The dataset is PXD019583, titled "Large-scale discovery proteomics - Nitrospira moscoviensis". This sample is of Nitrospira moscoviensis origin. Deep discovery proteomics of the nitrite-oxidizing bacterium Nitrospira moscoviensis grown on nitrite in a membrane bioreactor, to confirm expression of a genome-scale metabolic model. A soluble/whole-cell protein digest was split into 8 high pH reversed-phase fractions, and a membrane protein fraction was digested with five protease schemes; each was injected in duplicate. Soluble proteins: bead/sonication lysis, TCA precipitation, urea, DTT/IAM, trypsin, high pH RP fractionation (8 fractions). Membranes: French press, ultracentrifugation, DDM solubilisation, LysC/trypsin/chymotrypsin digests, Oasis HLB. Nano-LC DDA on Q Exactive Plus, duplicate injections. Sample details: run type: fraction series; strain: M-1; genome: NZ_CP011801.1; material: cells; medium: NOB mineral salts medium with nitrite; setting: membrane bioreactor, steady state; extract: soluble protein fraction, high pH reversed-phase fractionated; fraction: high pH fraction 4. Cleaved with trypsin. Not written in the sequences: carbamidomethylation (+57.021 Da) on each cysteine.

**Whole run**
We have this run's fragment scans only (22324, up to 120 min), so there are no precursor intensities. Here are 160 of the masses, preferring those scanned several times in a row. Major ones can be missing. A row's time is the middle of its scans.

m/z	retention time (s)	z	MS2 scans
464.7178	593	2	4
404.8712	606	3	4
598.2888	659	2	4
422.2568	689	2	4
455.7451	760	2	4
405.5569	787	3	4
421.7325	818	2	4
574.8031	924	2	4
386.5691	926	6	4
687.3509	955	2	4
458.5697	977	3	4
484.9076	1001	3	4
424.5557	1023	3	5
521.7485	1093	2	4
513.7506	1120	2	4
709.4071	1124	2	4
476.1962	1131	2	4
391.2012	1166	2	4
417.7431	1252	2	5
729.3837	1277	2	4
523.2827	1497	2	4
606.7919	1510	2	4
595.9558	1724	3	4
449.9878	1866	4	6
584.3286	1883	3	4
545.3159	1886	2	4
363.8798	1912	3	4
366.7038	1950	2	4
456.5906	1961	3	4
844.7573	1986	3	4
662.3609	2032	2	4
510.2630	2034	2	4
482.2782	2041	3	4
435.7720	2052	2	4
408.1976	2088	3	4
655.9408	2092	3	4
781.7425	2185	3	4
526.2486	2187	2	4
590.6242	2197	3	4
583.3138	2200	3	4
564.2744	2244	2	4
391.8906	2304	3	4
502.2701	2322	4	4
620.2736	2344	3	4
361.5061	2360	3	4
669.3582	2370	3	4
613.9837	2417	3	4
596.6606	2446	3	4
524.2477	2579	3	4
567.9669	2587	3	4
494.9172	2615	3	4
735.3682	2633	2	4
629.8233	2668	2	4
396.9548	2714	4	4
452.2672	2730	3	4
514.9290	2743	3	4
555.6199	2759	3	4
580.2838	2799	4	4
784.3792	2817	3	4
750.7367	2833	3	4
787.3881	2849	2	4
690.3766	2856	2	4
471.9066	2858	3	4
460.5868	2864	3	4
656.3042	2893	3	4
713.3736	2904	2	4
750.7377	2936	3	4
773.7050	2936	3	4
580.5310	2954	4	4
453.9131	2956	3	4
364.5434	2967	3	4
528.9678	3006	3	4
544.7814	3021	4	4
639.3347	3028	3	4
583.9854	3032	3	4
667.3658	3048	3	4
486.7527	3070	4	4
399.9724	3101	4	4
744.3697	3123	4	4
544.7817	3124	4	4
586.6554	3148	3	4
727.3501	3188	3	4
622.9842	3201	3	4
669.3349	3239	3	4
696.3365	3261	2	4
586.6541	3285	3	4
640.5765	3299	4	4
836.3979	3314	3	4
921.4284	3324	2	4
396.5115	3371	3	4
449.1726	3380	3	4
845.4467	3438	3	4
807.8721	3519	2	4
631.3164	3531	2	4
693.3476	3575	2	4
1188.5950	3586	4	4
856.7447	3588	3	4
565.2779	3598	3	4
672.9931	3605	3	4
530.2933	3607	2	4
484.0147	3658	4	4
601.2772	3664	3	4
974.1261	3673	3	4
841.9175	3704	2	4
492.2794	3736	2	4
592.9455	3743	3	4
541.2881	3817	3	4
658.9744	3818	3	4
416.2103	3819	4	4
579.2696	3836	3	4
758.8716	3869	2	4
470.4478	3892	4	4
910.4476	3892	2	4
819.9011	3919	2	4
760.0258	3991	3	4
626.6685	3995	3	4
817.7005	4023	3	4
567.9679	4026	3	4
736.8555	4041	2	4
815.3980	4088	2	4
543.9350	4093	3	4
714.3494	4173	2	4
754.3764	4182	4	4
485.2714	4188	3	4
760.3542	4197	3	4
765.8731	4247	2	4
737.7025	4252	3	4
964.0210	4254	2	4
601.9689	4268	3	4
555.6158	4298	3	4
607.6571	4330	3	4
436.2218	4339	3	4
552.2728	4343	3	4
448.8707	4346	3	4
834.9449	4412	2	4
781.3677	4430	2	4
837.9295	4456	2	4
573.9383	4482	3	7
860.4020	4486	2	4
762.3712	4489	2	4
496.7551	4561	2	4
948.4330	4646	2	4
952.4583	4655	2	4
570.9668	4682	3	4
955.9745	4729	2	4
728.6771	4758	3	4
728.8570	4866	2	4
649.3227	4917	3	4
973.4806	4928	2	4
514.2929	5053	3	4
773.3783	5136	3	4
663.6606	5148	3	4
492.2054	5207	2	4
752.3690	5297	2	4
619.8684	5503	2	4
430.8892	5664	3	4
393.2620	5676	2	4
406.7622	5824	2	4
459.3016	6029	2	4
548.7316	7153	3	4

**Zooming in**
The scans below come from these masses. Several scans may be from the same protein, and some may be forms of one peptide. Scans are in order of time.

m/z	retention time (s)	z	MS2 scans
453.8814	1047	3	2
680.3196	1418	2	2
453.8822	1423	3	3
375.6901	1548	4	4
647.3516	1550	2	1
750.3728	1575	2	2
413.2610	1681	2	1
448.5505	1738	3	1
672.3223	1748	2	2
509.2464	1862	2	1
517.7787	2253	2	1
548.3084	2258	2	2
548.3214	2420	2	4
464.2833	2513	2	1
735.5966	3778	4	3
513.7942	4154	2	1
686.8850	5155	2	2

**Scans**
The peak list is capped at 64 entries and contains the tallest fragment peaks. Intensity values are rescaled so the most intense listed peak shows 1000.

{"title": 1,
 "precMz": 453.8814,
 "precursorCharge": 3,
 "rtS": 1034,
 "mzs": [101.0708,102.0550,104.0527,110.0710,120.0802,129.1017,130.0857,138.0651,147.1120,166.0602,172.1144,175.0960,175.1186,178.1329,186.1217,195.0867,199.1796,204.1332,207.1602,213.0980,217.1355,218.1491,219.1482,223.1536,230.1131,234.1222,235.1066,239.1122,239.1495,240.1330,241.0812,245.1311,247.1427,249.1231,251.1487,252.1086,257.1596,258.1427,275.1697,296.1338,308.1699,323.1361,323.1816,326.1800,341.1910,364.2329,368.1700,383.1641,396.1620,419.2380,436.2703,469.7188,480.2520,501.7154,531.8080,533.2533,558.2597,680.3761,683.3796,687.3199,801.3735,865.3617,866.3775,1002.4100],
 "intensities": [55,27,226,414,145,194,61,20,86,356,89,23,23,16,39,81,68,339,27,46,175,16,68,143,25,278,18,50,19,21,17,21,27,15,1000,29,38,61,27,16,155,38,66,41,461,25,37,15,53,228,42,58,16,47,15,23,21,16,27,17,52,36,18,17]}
Proposed peptide: MLLHNAM(+15.99)EEQK
Assignment confidence: almost certain, 99%
Close rivals: none close
What each peak is: 110.0710 -> imm(H), 104.0527 -> imm(M), 129.1017 -> y1-H2O, 217.1355 -> a2, 147.1120 -> y1, 130.0857 -> y1-NH3, 258.1427 -> y2-NH3, 469.7188 -> y8-CH4SO++, 101.0708 -> imm(Q), 801.3735 -> y7-CH4SO, 501.7154 -> y8++, 257.1596 -> y2-H2O, 865.3617 -> y7, 275.1697 -> y2, 102.0550 -> imm(E), 364.2329 -> internal LLH, 533.2533 -> y4, 558.2597 -> y9++, 245.1311 -> b2

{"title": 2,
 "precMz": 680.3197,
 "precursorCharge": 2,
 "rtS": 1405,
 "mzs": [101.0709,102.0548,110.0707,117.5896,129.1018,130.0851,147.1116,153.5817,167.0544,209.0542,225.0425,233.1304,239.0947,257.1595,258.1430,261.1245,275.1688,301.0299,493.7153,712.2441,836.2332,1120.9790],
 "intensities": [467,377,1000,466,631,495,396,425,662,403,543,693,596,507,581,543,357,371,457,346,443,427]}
Proposed peptide: M(+15.99)LLHNAMEEQK
Assignment confidence: highly likely, 90%
Close rivals: none close
What each peak is: 110.0707 -> imm(H), 233.1304 -> a2, 129.1018 -> y1-H2O, 258.1430 -> y2-NH3, 261.1245 -> b2, 257.1595 -> y2-H2O, 130.0851 -> y1-NH3, 101.0709 -> imm(Q), 493.7153 -> y8++, 147.1116 -> y1, 102.0548 -> imm(E), 275.1688 -> y2

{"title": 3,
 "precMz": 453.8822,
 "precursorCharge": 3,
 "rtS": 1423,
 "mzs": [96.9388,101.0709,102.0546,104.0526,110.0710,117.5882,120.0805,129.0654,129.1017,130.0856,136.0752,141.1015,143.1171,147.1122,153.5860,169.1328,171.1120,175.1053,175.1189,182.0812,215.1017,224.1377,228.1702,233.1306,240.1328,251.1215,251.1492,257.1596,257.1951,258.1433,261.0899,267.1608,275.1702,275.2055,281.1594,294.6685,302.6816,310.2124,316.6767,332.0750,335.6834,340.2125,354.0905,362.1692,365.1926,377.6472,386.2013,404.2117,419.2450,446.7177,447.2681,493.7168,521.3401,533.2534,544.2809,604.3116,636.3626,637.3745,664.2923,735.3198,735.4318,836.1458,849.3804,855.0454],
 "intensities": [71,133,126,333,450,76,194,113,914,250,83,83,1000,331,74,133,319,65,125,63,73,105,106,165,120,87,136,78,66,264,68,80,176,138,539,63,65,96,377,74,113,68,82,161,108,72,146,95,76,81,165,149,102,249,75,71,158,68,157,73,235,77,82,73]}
Same neutral mass as scan 2, in a different charge state and at about the same time. The peaks in common include that scan's y1, y2 and y8++.
Proposed peptide: M(+15.99)LLHNAMEEQK
Assignment confidence: almost certain, 99%
Close rivals: none close
What each peak is: 129.1017 -> y1-H2O, 110.0710 -> imm(H), 104.0526 -> imm(M), 147.1122 -> y1, 258.1433 -> y2-NH3, 130.0856 -> y1-NH3, 533.2534 -> y4, 275.1702 -> y2, 233.1306 -> a2, 447.2681 -> b4-CH4SO, 664.2923 -> y5, 493.7168 -> y8++, 386.2013 -> y3-H2O, 101.0709 -> imm(Q), 102.0546 -> imm(E), 365.1926 -> internal LHN, 310.2124 -> b3-CH4SO, 404.2117 -> y3, 849.3804 -> y7, 257.1596 -> y2-H2O

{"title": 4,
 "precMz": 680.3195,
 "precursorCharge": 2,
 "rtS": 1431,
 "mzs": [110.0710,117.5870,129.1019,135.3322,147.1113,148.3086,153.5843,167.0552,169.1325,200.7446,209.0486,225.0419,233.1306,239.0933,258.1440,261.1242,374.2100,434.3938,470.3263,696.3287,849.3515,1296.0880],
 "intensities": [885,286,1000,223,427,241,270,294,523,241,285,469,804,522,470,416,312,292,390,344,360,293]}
Proposed peptide: M(+15.99)LLHNAMEEQK
Assignment confidence: highly likely, 90%
Close rivals: none close
What each peak is: 129.1019 -> y1-H2O, 110.0710 -> imm(H), 233.1306 -> a2, 258.1440 -> y2-NH3, 147.1113 -> y1, 261.1242 -> b2, 374.2100 -> b3

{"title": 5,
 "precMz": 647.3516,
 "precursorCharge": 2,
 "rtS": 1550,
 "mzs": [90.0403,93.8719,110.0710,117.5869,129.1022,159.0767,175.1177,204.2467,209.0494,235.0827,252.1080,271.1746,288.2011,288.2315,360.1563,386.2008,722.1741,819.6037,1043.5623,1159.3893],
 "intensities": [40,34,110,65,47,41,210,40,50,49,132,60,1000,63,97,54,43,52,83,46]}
Proposed peptide: KTLLYEEELR
Assignment confidence: about even, 60%
Close rivals: something unlisted (about even, 40%)
What each peak is: 288.2011 -> y2, 175.1177 -> y1, 271.1746 -> y2-NH3

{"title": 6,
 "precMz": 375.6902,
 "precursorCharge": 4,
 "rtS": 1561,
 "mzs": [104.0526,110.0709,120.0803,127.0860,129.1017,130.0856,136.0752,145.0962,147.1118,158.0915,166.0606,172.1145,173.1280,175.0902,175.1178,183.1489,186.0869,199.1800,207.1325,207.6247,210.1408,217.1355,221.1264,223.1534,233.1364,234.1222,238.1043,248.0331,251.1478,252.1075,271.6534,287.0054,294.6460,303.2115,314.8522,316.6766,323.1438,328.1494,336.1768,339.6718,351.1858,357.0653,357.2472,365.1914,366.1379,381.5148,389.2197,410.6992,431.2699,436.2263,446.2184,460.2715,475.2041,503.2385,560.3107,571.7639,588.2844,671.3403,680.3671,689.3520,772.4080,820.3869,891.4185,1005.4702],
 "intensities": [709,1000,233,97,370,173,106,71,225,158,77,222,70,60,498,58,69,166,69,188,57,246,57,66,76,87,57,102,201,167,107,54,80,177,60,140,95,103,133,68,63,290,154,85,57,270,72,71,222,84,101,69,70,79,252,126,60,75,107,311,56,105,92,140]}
Proposed peptide: MLLHNAMEEQKR
Assignment confidence: almost certain, 99%
Close rivals: none close
What each peak is: 110.0709 -> imm(H), 104.0526 -> imm(M), 175.1178 -> y1, 689.3520 -> y5, 381.5148 -> y9+++, 560.3107 -> y4, 217.1355 -> a2, 431.2699 -> y3, 251.1478 -> internal LH, 207.6247 -> y3-NH3++, 303.2115 -> y2, 252.1075 -> internal HN, 158.0915 -> y1-NH3, 1005.4702 -> y8, 336.1768 -> y5-H2O++, 571.7639 -> y9++, 271.6534 -> y4-H2O++, 820.3869 -> y6, 446.2184 -> y7++, 323.1438 -> internal HNA, 891.4185 -> y7, 365.1914 -> internal LHN, 436.2263 -> internal LHNA, 503.2385 -> y8++, 671.3403 -> y5-H2O, 410.6992 -> y6++, 186.0869 -> internal NA, 223.1534 -> internal LH-CO

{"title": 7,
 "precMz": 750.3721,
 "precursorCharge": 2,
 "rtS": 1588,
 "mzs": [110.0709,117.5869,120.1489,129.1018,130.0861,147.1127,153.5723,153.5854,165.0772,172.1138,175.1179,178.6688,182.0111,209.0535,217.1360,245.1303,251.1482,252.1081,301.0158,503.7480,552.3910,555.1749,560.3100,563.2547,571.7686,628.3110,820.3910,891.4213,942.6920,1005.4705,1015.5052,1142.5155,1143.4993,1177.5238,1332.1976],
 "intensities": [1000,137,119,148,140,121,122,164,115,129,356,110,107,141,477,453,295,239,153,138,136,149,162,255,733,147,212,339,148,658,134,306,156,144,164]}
Same neutral mass as scan 6, in a different charge state and at about the same time. Recurring here: scan 6's y1, y4, y6, y7, y8 and y9++.
Proposed peptide: MLLHNAMEEQKR
Assignment confidence: almost certain, 99%
Close rivals: none close
What each peak is: 110.0709 -> imm(H), 571.7686 -> y9++, 1005.4705 -> y8, 217.1360 -> a2, 245.1303 -> b2, 175.1179 -> y1, 891.4213 -> y7, 251.1482 -> internal LH, 563.2547 -> y9-NH3++, 252.1081 -> internal HN, 820.3910 -> y6, 560.3100 -> y4, 628.3110 -> y10++

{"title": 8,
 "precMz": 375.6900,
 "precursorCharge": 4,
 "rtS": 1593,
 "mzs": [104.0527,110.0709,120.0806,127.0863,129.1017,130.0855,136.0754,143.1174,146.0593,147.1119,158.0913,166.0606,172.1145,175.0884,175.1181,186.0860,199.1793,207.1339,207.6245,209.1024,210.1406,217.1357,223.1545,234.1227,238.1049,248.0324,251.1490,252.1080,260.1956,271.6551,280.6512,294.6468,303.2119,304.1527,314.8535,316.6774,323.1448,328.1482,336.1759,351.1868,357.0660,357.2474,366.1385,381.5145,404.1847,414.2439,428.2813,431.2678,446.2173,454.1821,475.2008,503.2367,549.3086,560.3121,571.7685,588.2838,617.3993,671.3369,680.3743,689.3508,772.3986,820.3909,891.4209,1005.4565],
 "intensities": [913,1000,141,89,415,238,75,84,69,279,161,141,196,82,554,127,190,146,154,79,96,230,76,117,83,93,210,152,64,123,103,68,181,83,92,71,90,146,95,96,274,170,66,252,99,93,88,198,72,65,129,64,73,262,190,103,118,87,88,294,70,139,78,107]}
The same precursor as scan 6. Shared peaks include that scan's y5, y6, y7, y7++, y8, y8++, y9++ and y9+++.
Proposed peptide: MLLHNAMEEQKR
Assignment confidence: almost certain, 99%
Close rivals: none close
What each peak is: 110.0709 -> imm(H), 104.0527 -> imm(M), 175.1181 -> y1, 689.3508 -> y5, 560.3121 -> y4, 381.5145 -> y9+++, 217.1357 -> a2, 251.1490 -> internal LH, 431.2678 -> y3, 571.7685 -> y9++, 303.2119 -> y2, 158.0913 -> y1-NH3, 207.6245 -> y3-NH3++, 252.1080 -> internal HN, 820.3909 -> y6, 186.0860 -> internal NA, 271.6551 -> y4-H2O++, 1005.4565 -> y8, 336.1759 -> y5-H2O++, 414.2439 -> y3-NH3, 323.1448 -> internal HNA, 671.3369 -> y5-H2O, 891.4209 -> y7, 223.1545 -> internal LH-CO, 446.2173 -> y7++, 454.1821 -> internal HNAM, 503.2367 -> y8++

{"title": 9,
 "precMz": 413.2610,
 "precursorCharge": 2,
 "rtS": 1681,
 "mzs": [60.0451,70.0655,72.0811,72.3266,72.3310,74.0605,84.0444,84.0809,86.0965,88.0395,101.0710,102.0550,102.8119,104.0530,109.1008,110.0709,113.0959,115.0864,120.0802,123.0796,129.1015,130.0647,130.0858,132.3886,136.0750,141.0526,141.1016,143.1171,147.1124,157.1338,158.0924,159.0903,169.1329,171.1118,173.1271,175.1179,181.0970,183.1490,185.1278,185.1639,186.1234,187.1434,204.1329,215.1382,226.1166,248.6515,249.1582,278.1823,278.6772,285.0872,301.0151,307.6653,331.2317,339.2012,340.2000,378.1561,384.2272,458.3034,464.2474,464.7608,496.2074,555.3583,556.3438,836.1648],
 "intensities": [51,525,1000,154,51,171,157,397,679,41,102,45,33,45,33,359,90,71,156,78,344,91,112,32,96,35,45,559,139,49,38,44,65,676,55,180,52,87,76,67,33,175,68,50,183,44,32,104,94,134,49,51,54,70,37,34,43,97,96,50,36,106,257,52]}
Proposed peptide: AVVPQLAK
Assignment confidence: highly likely, 85%
Close rivals: something unlisted (less likely, 15%)
What each peak is: 72.0811 -> imm(V), 86.0965 -> imm(L/I), 171.1118 -> b2, 143.1171 -> a2, 70.0655 -> imm(P), 84.0809 -> imm(K-NH3), 129.1015 -> y1-H2O, 556.3438 -> y5, 226.1166 -> internal PQ, 84.0444 -> imm(Q-NH3), 147.1124 -> y1, 130.0858 -> y1-NH3, 101.0710 -> imm(Q), 278.6772 -> y5++, 185.1278 -> internal LA, 339.2012 -> internal PQL, 331.2317 -> y3, 157.1338 -> internal LA-CO

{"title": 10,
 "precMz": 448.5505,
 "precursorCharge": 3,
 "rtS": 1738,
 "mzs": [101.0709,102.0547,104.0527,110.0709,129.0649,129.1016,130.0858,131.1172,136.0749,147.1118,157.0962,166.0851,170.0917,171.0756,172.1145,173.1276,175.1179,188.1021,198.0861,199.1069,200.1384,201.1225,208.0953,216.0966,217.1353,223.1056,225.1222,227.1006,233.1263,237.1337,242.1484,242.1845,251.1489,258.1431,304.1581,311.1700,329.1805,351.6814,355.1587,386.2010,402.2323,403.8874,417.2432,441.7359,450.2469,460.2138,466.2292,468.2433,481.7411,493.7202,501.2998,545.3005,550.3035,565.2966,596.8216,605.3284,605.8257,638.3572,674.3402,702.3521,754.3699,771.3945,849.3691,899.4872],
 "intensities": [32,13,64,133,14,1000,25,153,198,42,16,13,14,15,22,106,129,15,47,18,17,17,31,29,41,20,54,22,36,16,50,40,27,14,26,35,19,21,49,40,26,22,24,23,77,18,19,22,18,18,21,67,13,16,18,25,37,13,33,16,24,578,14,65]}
Relative to scan 1, this peptide measures about 15.99 Da lighter. Shared peaks include that scan's y1. Shifted by that mass, divided by the ion's charge: scan 1's y7 to 849.3691, y8++ to 493.7202.
Proposed peptide: MLLHNAMEEQK
Assignment confidence: highly likely, 90%
Close rivals: none close
What each peak is: 129.1016 -> y1-H2O, 110.0709 -> imm(H), 104.0527 -> imm(M), 147.1118 -> y1, 217.1353 -> a2, 386.2010 -> y3-H2O, 101.0709 -> imm(Q), 130.0858 -> y1-NH3, 493.7202 -> y8++, 849.3691 -> y7, 258.1431 -> y2-NH3, 102.0547 -> imm(E)
Further peaks fit a co-eluting peptide: IQSLKPEQIER (3+), giving 175.1179 -> y1, 242.1484 -> b2, 329.1805 -> b3, 417.2432 -> y3, 545.3005 -> y4, 771.3945 -> y6

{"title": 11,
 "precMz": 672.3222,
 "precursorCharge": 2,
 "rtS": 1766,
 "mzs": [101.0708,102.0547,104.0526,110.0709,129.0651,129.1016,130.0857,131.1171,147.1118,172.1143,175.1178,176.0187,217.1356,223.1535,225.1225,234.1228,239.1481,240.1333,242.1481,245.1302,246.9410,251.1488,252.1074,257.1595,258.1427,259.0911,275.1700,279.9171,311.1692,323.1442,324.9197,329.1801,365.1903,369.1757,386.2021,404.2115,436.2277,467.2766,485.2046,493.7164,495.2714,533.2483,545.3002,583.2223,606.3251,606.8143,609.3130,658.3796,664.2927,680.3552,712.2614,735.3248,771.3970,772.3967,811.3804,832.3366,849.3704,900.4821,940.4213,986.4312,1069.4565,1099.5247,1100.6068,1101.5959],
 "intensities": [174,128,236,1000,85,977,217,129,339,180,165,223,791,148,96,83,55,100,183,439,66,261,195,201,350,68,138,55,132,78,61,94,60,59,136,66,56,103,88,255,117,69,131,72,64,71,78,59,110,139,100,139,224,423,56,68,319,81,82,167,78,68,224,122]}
The same neutral mass as scan 10, in a different charge state and at about the same time. Shared peaks include that scan's y1, y7 and y8++.
Proposed peptide: MLLHNAMEEQK
Assignment confidence: almost certain, 99%
Close rivals: none close
What each peak is: 110.0709 -> imm(H), 129.1016 -> y1-H2O, 217.1356 -> a2, 245.1302 -> b2, 258.1427 -> y2-NH3, 147.1118 -> y1, 849.3704 -> y7, 251.1488 -> internal LH, 493.7164 -> y8++, 104.0526 -> imm(M), 130.0857 -> y1-NH3, 257.1595 -> y2-H2O, 252.1074 -> internal HN, 101.0708 -> imm(Q), 986.4312 -> y8, 223.1535 -> internal LH-CO, 735.3248 -> y6, 680.3552 -> b6, 275.1700 -> y2, 386.2021 -> y3-H2O, 102.0547 -> imm(E), 495.2714 -> b4, 664.2927 -> y5, 467.2766 -> a4, 485.2046 -> y8-NH3++, 940.4213 -> b8, 609.3130 -> b5, 323.1442 -> internal HNA, 533.2483 -> y4, 832.3366 -> y7-NH3, 259.0911 -> internal EE, 1099.5247 -> y9, 404.2115 -> y3, 365.1903 -> internal LHN, 436.2277 -> internal LHNA, 811.3804 -> b7

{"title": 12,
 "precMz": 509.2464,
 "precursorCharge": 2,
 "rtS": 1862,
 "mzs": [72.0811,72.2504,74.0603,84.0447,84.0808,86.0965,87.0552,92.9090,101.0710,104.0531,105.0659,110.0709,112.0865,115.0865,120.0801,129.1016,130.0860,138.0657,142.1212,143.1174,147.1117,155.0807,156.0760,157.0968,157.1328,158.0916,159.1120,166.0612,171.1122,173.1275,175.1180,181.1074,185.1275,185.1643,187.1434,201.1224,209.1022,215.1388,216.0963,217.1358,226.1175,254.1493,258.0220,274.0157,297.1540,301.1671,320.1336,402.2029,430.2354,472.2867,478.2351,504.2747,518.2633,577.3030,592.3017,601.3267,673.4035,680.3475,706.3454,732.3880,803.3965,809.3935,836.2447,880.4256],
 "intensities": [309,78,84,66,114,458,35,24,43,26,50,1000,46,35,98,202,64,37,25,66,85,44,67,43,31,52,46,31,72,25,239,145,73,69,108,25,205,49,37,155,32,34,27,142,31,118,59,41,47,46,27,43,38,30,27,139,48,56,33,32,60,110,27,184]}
Proposed peptide: HAEMNFLR
Assignment confidence: almost certain, 98%
Close rivals: none close
What each peak is: 110.0709 -> imm(H), 86.0965 -> imm(L/I), 175.1180 -> y1, 209.1022 -> b2, 880.4256 -> y7, 181.1074 -> a2, 809.3935 -> y6, 120.0801 -> imm(F), 84.0447 -> imm(E-H2O), 320.1336 -> b3-H2O, 680.3475 -> y5, 158.0916 -> y1-NH3, 112.0865 -> imm(R-NH3), 87.0552 -> imm(N), 104.0531 -> imm(M)

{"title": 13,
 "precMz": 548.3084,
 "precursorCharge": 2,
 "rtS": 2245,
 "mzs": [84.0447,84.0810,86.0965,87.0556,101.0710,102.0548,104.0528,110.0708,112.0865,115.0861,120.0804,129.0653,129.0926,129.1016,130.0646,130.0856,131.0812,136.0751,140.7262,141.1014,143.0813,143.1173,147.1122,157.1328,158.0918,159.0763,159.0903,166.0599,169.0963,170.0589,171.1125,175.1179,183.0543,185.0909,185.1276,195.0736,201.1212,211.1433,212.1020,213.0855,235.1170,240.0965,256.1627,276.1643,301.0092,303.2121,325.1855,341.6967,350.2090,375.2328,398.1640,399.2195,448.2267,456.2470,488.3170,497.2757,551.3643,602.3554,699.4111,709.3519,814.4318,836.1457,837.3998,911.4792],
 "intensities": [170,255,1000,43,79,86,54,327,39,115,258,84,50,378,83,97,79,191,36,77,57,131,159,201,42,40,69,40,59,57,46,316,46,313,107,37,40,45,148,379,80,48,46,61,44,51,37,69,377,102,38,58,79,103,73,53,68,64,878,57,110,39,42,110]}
Proposed peptide: LAPDPNIVTR
Assignment confidence: almost certain, 99%
Close rivals: none close
What each peak is: 86.0965 -> imm(L/I), 699.4111 -> y6, 213.0855 -> internal PD, 350.2090 -> y6++, 175.1179 -> y1, 185.0909 -> internal PD-CO, 157.1328 -> a2, 212.1020 -> internal PN, 814.4318 -> y7, 911.4792 -> y8, 185.1276 -> b2, 456.2470 -> y8++, 375.2328 -> y3, 141.1014 -> internal AP-CO, 488.3170 -> y4, 341.6967 -> y6-NH3++, 602.3554 -> y5, 276.1643 -> y2, 169.0963 -> internal AP, 87.0556 -> imm(N), 158.0918 -> y1-NH3, 201.1212 -> internal VT, 112.0865 -> imm(R-NH3), 325.1855 -> internal PNI

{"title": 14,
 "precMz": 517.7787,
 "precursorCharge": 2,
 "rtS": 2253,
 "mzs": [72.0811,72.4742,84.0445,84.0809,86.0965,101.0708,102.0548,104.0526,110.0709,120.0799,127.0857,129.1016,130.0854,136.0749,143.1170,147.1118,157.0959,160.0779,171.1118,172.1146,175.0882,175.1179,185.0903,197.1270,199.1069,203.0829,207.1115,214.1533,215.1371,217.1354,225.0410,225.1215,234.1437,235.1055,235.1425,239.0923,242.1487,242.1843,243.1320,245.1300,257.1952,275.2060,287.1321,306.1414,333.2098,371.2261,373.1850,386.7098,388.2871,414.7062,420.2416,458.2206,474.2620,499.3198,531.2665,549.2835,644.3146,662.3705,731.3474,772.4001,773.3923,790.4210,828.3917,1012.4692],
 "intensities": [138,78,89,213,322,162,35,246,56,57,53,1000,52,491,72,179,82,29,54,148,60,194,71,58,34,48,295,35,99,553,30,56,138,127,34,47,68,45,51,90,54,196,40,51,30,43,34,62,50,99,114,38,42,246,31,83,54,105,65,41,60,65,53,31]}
Proposed peptide: MLQIESVSK
Assignment confidence: almost certain, 99%
Close rivals: none close
What each peak is: 129.1016 -> y1-H2O, 217.1354 -> a2, 86.0965 -> imm(L/I), 104.0526 -> imm(M), 84.0809 -> imm(K-NH3), 147.1118 -> y1, 101.0708 -> imm(Q), 72.0811 -> imm(V), 234.1437 -> y2, 420.2416 -> y4, 662.3705 -> y6, 245.1300 -> b2, 84.0445 -> imm(E-H2O), 549.2835 -> y5, 790.4210 -> y7, 386.7098 -> y7-H2O++, 773.3923 -> y7-NH3, 130.0854 -> y1-NH3, 458.2206 -> internal QIES, 102.0548 -> imm(E), 373.1850 -> b3, 531.2665 -> y5-H2O, 333.2098 -> y3

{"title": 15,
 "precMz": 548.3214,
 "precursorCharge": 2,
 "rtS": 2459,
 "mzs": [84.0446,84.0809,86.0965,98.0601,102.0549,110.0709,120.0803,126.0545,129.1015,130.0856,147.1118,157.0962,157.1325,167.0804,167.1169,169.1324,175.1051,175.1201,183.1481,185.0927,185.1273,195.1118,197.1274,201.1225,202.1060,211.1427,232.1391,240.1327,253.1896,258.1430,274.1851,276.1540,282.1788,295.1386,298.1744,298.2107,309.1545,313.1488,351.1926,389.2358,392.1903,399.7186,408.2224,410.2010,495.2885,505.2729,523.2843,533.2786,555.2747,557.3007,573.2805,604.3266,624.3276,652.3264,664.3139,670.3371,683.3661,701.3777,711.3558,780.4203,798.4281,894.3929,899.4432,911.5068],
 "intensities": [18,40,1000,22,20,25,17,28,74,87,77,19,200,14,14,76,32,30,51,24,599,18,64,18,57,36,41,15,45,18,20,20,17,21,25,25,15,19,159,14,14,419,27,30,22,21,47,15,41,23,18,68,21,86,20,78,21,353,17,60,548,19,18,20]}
Proposed peptide: IAIPPGGTLEK
Assignment confidence: almost certain, 99%
Close rivals: none close
What each peak is: 86.0965 -> imm(L/I), 185.1273 -> b2, 798.4281 -> y8, 399.7186 -> y8++, 701.3777 -> y7, 157.1325 -> a2, 351.1926 -> y7++, 130.0856 -> y1-NH3, 147.1118 -> y1, 129.1015 -> y1-H2O, 604.3266 -> y6, 780.4203 -> y8-H2O, 183.1481 -> internal IP-CO, 523.2843 -> internal PPGGTL, 555.2747 -> internal PGGTLE, 84.0809 -> imm(K-NH3), 211.1427 -> internal IP, 410.2010 -> internal PPGGT, 298.2107 -> b3, 683.3661 -> y7-H2O, 911.5068 -> y9, 276.1540 -> y2, 102.0549 -> imm(E), 313.1488 -> internal PGGT, 258.1430 -> y2-H2O, 84.0446 -> imm(E-H2O), 195.1118 -> internal PP, 282.1788 -> internal AIP, 309.1545 -> internal PPGG, 389.2358 -> y3, 167.1169 -> b2-H2O

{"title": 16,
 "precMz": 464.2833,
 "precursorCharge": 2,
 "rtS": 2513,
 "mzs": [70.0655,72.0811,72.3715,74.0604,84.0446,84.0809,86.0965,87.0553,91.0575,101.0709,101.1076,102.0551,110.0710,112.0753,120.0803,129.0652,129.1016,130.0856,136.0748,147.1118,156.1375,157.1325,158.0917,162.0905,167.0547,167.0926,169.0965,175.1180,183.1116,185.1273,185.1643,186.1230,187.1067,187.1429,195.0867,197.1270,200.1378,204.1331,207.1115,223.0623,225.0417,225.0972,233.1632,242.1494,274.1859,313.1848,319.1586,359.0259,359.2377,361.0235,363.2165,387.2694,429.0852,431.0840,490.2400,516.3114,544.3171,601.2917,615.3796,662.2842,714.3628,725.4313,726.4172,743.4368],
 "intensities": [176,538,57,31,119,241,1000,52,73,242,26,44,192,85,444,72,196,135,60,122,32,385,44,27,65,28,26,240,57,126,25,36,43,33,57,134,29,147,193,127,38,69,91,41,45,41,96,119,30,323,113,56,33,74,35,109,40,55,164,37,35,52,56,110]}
Proposed peptide: ALQVELVR
Assignment confidence: almost certain, 99%
Close rivals: none close
What each peak is: 86.0965 -> imm(L/I), 72.0811 -> imm(V), 157.1325 -> a2, 101.0709 -> imm(Q), 175.1180 -> y1, 615.3796 -> y5, 185.1273 -> b2, 84.0446 -> imm(E-H2O), 363.2165 -> y6-H2O++, 743.4368 -> y6, 516.3114 -> y4, 387.2694 -> y3, 726.4172 -> y6-NH3, 725.4313 -> y6-H2O, 274.1859 -> y2, 158.0917 -> y1-NH3, 102.0551 -> imm(E), 242.1494 -> internal LQ, 313.1848 -> b3

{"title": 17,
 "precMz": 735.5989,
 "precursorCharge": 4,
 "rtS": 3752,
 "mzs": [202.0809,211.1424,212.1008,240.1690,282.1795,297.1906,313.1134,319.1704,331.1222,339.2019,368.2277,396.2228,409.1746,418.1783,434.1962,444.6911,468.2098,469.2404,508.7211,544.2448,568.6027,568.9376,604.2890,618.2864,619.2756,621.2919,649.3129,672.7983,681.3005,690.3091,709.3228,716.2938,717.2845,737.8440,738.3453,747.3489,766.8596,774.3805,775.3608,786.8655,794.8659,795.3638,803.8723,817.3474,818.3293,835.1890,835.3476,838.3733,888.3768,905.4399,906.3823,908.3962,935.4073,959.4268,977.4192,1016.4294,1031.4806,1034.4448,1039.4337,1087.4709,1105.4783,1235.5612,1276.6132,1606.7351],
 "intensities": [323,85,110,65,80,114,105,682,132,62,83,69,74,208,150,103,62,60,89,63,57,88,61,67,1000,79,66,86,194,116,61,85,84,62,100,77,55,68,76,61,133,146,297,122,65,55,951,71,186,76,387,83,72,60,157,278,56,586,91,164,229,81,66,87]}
Proposed peptide: no confident match

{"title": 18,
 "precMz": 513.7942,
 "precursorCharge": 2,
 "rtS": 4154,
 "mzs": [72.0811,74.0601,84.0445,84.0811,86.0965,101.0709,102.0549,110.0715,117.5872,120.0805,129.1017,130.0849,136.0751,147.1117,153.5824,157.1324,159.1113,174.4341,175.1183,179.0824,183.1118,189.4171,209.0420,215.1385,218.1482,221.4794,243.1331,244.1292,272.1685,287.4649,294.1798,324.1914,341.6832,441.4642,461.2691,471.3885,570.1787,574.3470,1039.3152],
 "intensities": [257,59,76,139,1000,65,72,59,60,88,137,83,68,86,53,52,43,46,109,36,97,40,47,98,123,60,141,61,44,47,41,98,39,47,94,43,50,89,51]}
Proposed peptide: (-17.03)-QVLELSGVAK
Assignment confidence: more likely than not, 70%
Close rivals: something unlisted (less likely, 30%)
What each peak is: 86.0965 -> imm(L/I), 72.0811 -> imm(V), 243.1331 -> internal LE, 84.0811 -> imm(K-NH3), 129.1017 -> y1-H2O, 218.1482 -> y2, 215.1385 -> internal LE-CO, 324.1914 -> b3, 183.1118 -> a2, 461.2691 -> y5, 574.3470 -> y6, 147.1117 -> y1, 130.0849 -> y1-NH3, 84.0445 -> a1, 102.0549 -> imm(E), 101.0709 -> imm(Q), 244.1292 -> internal SGV

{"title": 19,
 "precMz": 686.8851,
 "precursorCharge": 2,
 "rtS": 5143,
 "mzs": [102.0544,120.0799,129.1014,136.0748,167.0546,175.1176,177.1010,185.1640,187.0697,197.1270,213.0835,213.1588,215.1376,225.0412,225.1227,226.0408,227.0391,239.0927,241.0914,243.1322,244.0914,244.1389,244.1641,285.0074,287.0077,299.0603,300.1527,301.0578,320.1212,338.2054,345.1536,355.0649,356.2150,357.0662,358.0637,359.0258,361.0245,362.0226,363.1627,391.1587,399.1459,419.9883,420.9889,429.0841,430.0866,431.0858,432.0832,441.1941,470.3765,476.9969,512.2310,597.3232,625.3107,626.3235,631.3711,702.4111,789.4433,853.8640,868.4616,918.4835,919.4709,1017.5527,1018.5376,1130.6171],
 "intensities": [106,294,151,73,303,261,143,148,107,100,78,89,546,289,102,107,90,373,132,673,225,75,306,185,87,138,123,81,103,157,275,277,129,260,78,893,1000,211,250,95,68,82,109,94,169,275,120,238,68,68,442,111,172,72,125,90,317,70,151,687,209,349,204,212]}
Proposed peptide: ELLVESATELLR
Assignment confidence: almost certain, 99%
Close rivals: none close
What each peak is: 918.4835 -> y8, 243.1322 -> b2, 215.1376 -> a2, 1017.5527 -> y9, 789.4433 -> y7, 175.1176 -> y1, 338.2054 -> b3-H2O, 356.2150 -> b3, 631.3711 -> y5, 102.0544 -> a1, 225.1227 -> b2-H2O, 702.4111 -> y6

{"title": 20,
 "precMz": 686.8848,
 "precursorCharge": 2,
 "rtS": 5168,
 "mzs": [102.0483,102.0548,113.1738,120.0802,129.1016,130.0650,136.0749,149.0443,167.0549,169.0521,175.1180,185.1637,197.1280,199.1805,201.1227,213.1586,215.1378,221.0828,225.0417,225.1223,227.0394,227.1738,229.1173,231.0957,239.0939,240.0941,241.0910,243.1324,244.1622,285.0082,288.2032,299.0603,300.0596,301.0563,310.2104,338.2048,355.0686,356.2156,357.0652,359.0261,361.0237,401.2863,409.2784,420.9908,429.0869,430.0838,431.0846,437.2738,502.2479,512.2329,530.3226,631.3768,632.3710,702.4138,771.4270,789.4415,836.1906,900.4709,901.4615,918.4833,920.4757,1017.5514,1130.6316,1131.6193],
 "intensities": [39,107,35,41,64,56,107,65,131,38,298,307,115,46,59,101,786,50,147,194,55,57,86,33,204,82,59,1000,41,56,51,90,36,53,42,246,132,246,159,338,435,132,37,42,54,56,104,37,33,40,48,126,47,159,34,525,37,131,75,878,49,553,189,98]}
The same precursor as scan 19 and at about the same time. The peaks in common include scan 19's b2, b3, y1, y5, y6, y7, y8 and y9.
Proposed peptide: ELLVESATELLR
Assignment confidence: almost certain, 99%
Close rivals: none close
What each peak is: 243.1324 -> b2, 918.4833 -> y8, 215.1378 -> a2, 1017.5514 -> y9, 789.4415 -> y7, 185.1637 -> internal LV-CO, 175.1180 -> y1, 338.2048 -> b3-H2O, 356.2156 -> b3, 225.1223 -> b2-H2O, 1130.6316 -> y10, 702.4138 -> y6, 401.2863 -> y3, 900.4709 -> y8-H2O, 631.3768 -> y5, 102.0548 -> a1, 213.1586 -> internal LV, 229.1173 -> internal VE, 901.4615 -> y8-NH3, 201.1227 -> internal VE-CO, 227.1738 -> internal LL, 288.2032 -> y2, 530.3226 -> y4, 199.1805 -> internal LL-CO, 437.2738 -> b4-H2O, 771.4270 -> y7-H2O, 231.0957 -> internal TE

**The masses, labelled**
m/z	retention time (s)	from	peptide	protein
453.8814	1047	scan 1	MLLHNAM(+15.99)EEQK	Uncharacterized protein (A0A0K2GJ68)
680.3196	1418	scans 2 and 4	M(+15.99)LLHNAMEEQK	Uncharacterized protein (A0A0K2GJ68)
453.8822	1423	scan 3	M(+15.99)LLHNAMEEQK	Uncharacterized protein (A0A0K2GJ68)
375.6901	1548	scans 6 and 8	MLLHNAMEEQKR	Uncharacterized protein (A0A0K2GJ68)
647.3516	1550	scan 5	KTLLYEEELR (uncertain)	ADP/GDP-polyphosphate phosphotransferase (A0A0K2GHC4), if the peptide is right
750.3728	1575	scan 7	MLLHNAMEEQKR	Uncharacterized protein (A0A0K2GJ68)
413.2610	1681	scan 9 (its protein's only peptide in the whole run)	AVVPQLAK	Putative Leu/Ile/Val-binding protein, periplasmic-binding component of ABC transport system (A0A0K2G7P8) (rests on one peptide)
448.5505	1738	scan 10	MLLHNAMEEQK	Uncharacterized protein (A0A0K2GJ68)
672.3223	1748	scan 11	MLLHNAMEEQK	Uncharacterized protein (A0A0K2GJ68)
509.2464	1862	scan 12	HAEMNFLR	Putative ABC-type transport system, ATPase component (A0A0K2GHL6)
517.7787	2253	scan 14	MLQIESVSK	Putative ABC-type transport system, ATPase component (A0A0K2GHL6)
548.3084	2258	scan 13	LAPDPNIVTR	ADP/GDP-polyphosphate phosphotransferase (A0A0K2GHC4)
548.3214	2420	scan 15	IAIPPGGTLEK	Uncharacterized protein (A0A0K2GJ68)
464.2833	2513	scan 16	ALQVELVR	ADP/GDP-polyphosphate phosphotransferase (A0A0K2GHC4)
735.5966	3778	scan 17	no label	-
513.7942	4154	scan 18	(-17.03)-QVLELSGVAK (uncertain)	Putative ABC-type transport system, ATPase component (A0A0K2GHL6), if the peptide is right
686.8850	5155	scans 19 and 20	ELLVESATELLR	DUF4261 domain-containing protein (A0A0K2GIA8)

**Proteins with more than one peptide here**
- Scans 1, 2, 3, 4, 6, 7, 8, 10, 11 and 15: 3 peptides of Uncharacterized protein (NITMOv2_4613, A0A0K2GJ68). These scans cover residues 33-43 and 53-64 of its 76 residues.
- Scans 12 and 14: 2 peptides of Putative ABC-type transport system, ATPase component (NITMOv2_4056, A0A0K2GHL6). These scans cover residues 1-9 and 370-377 of its 613 residues. Scan 18 may belong here too.
- Scans 13 and 16: 2 peptides of ADP/GDP-polyphosphate phosphotransferase (NITMOv2_3951, A0A0K2GHC4). These scans cover residues 98-105 and 318-327 of its 337 residues. Scan 5 may belong here too.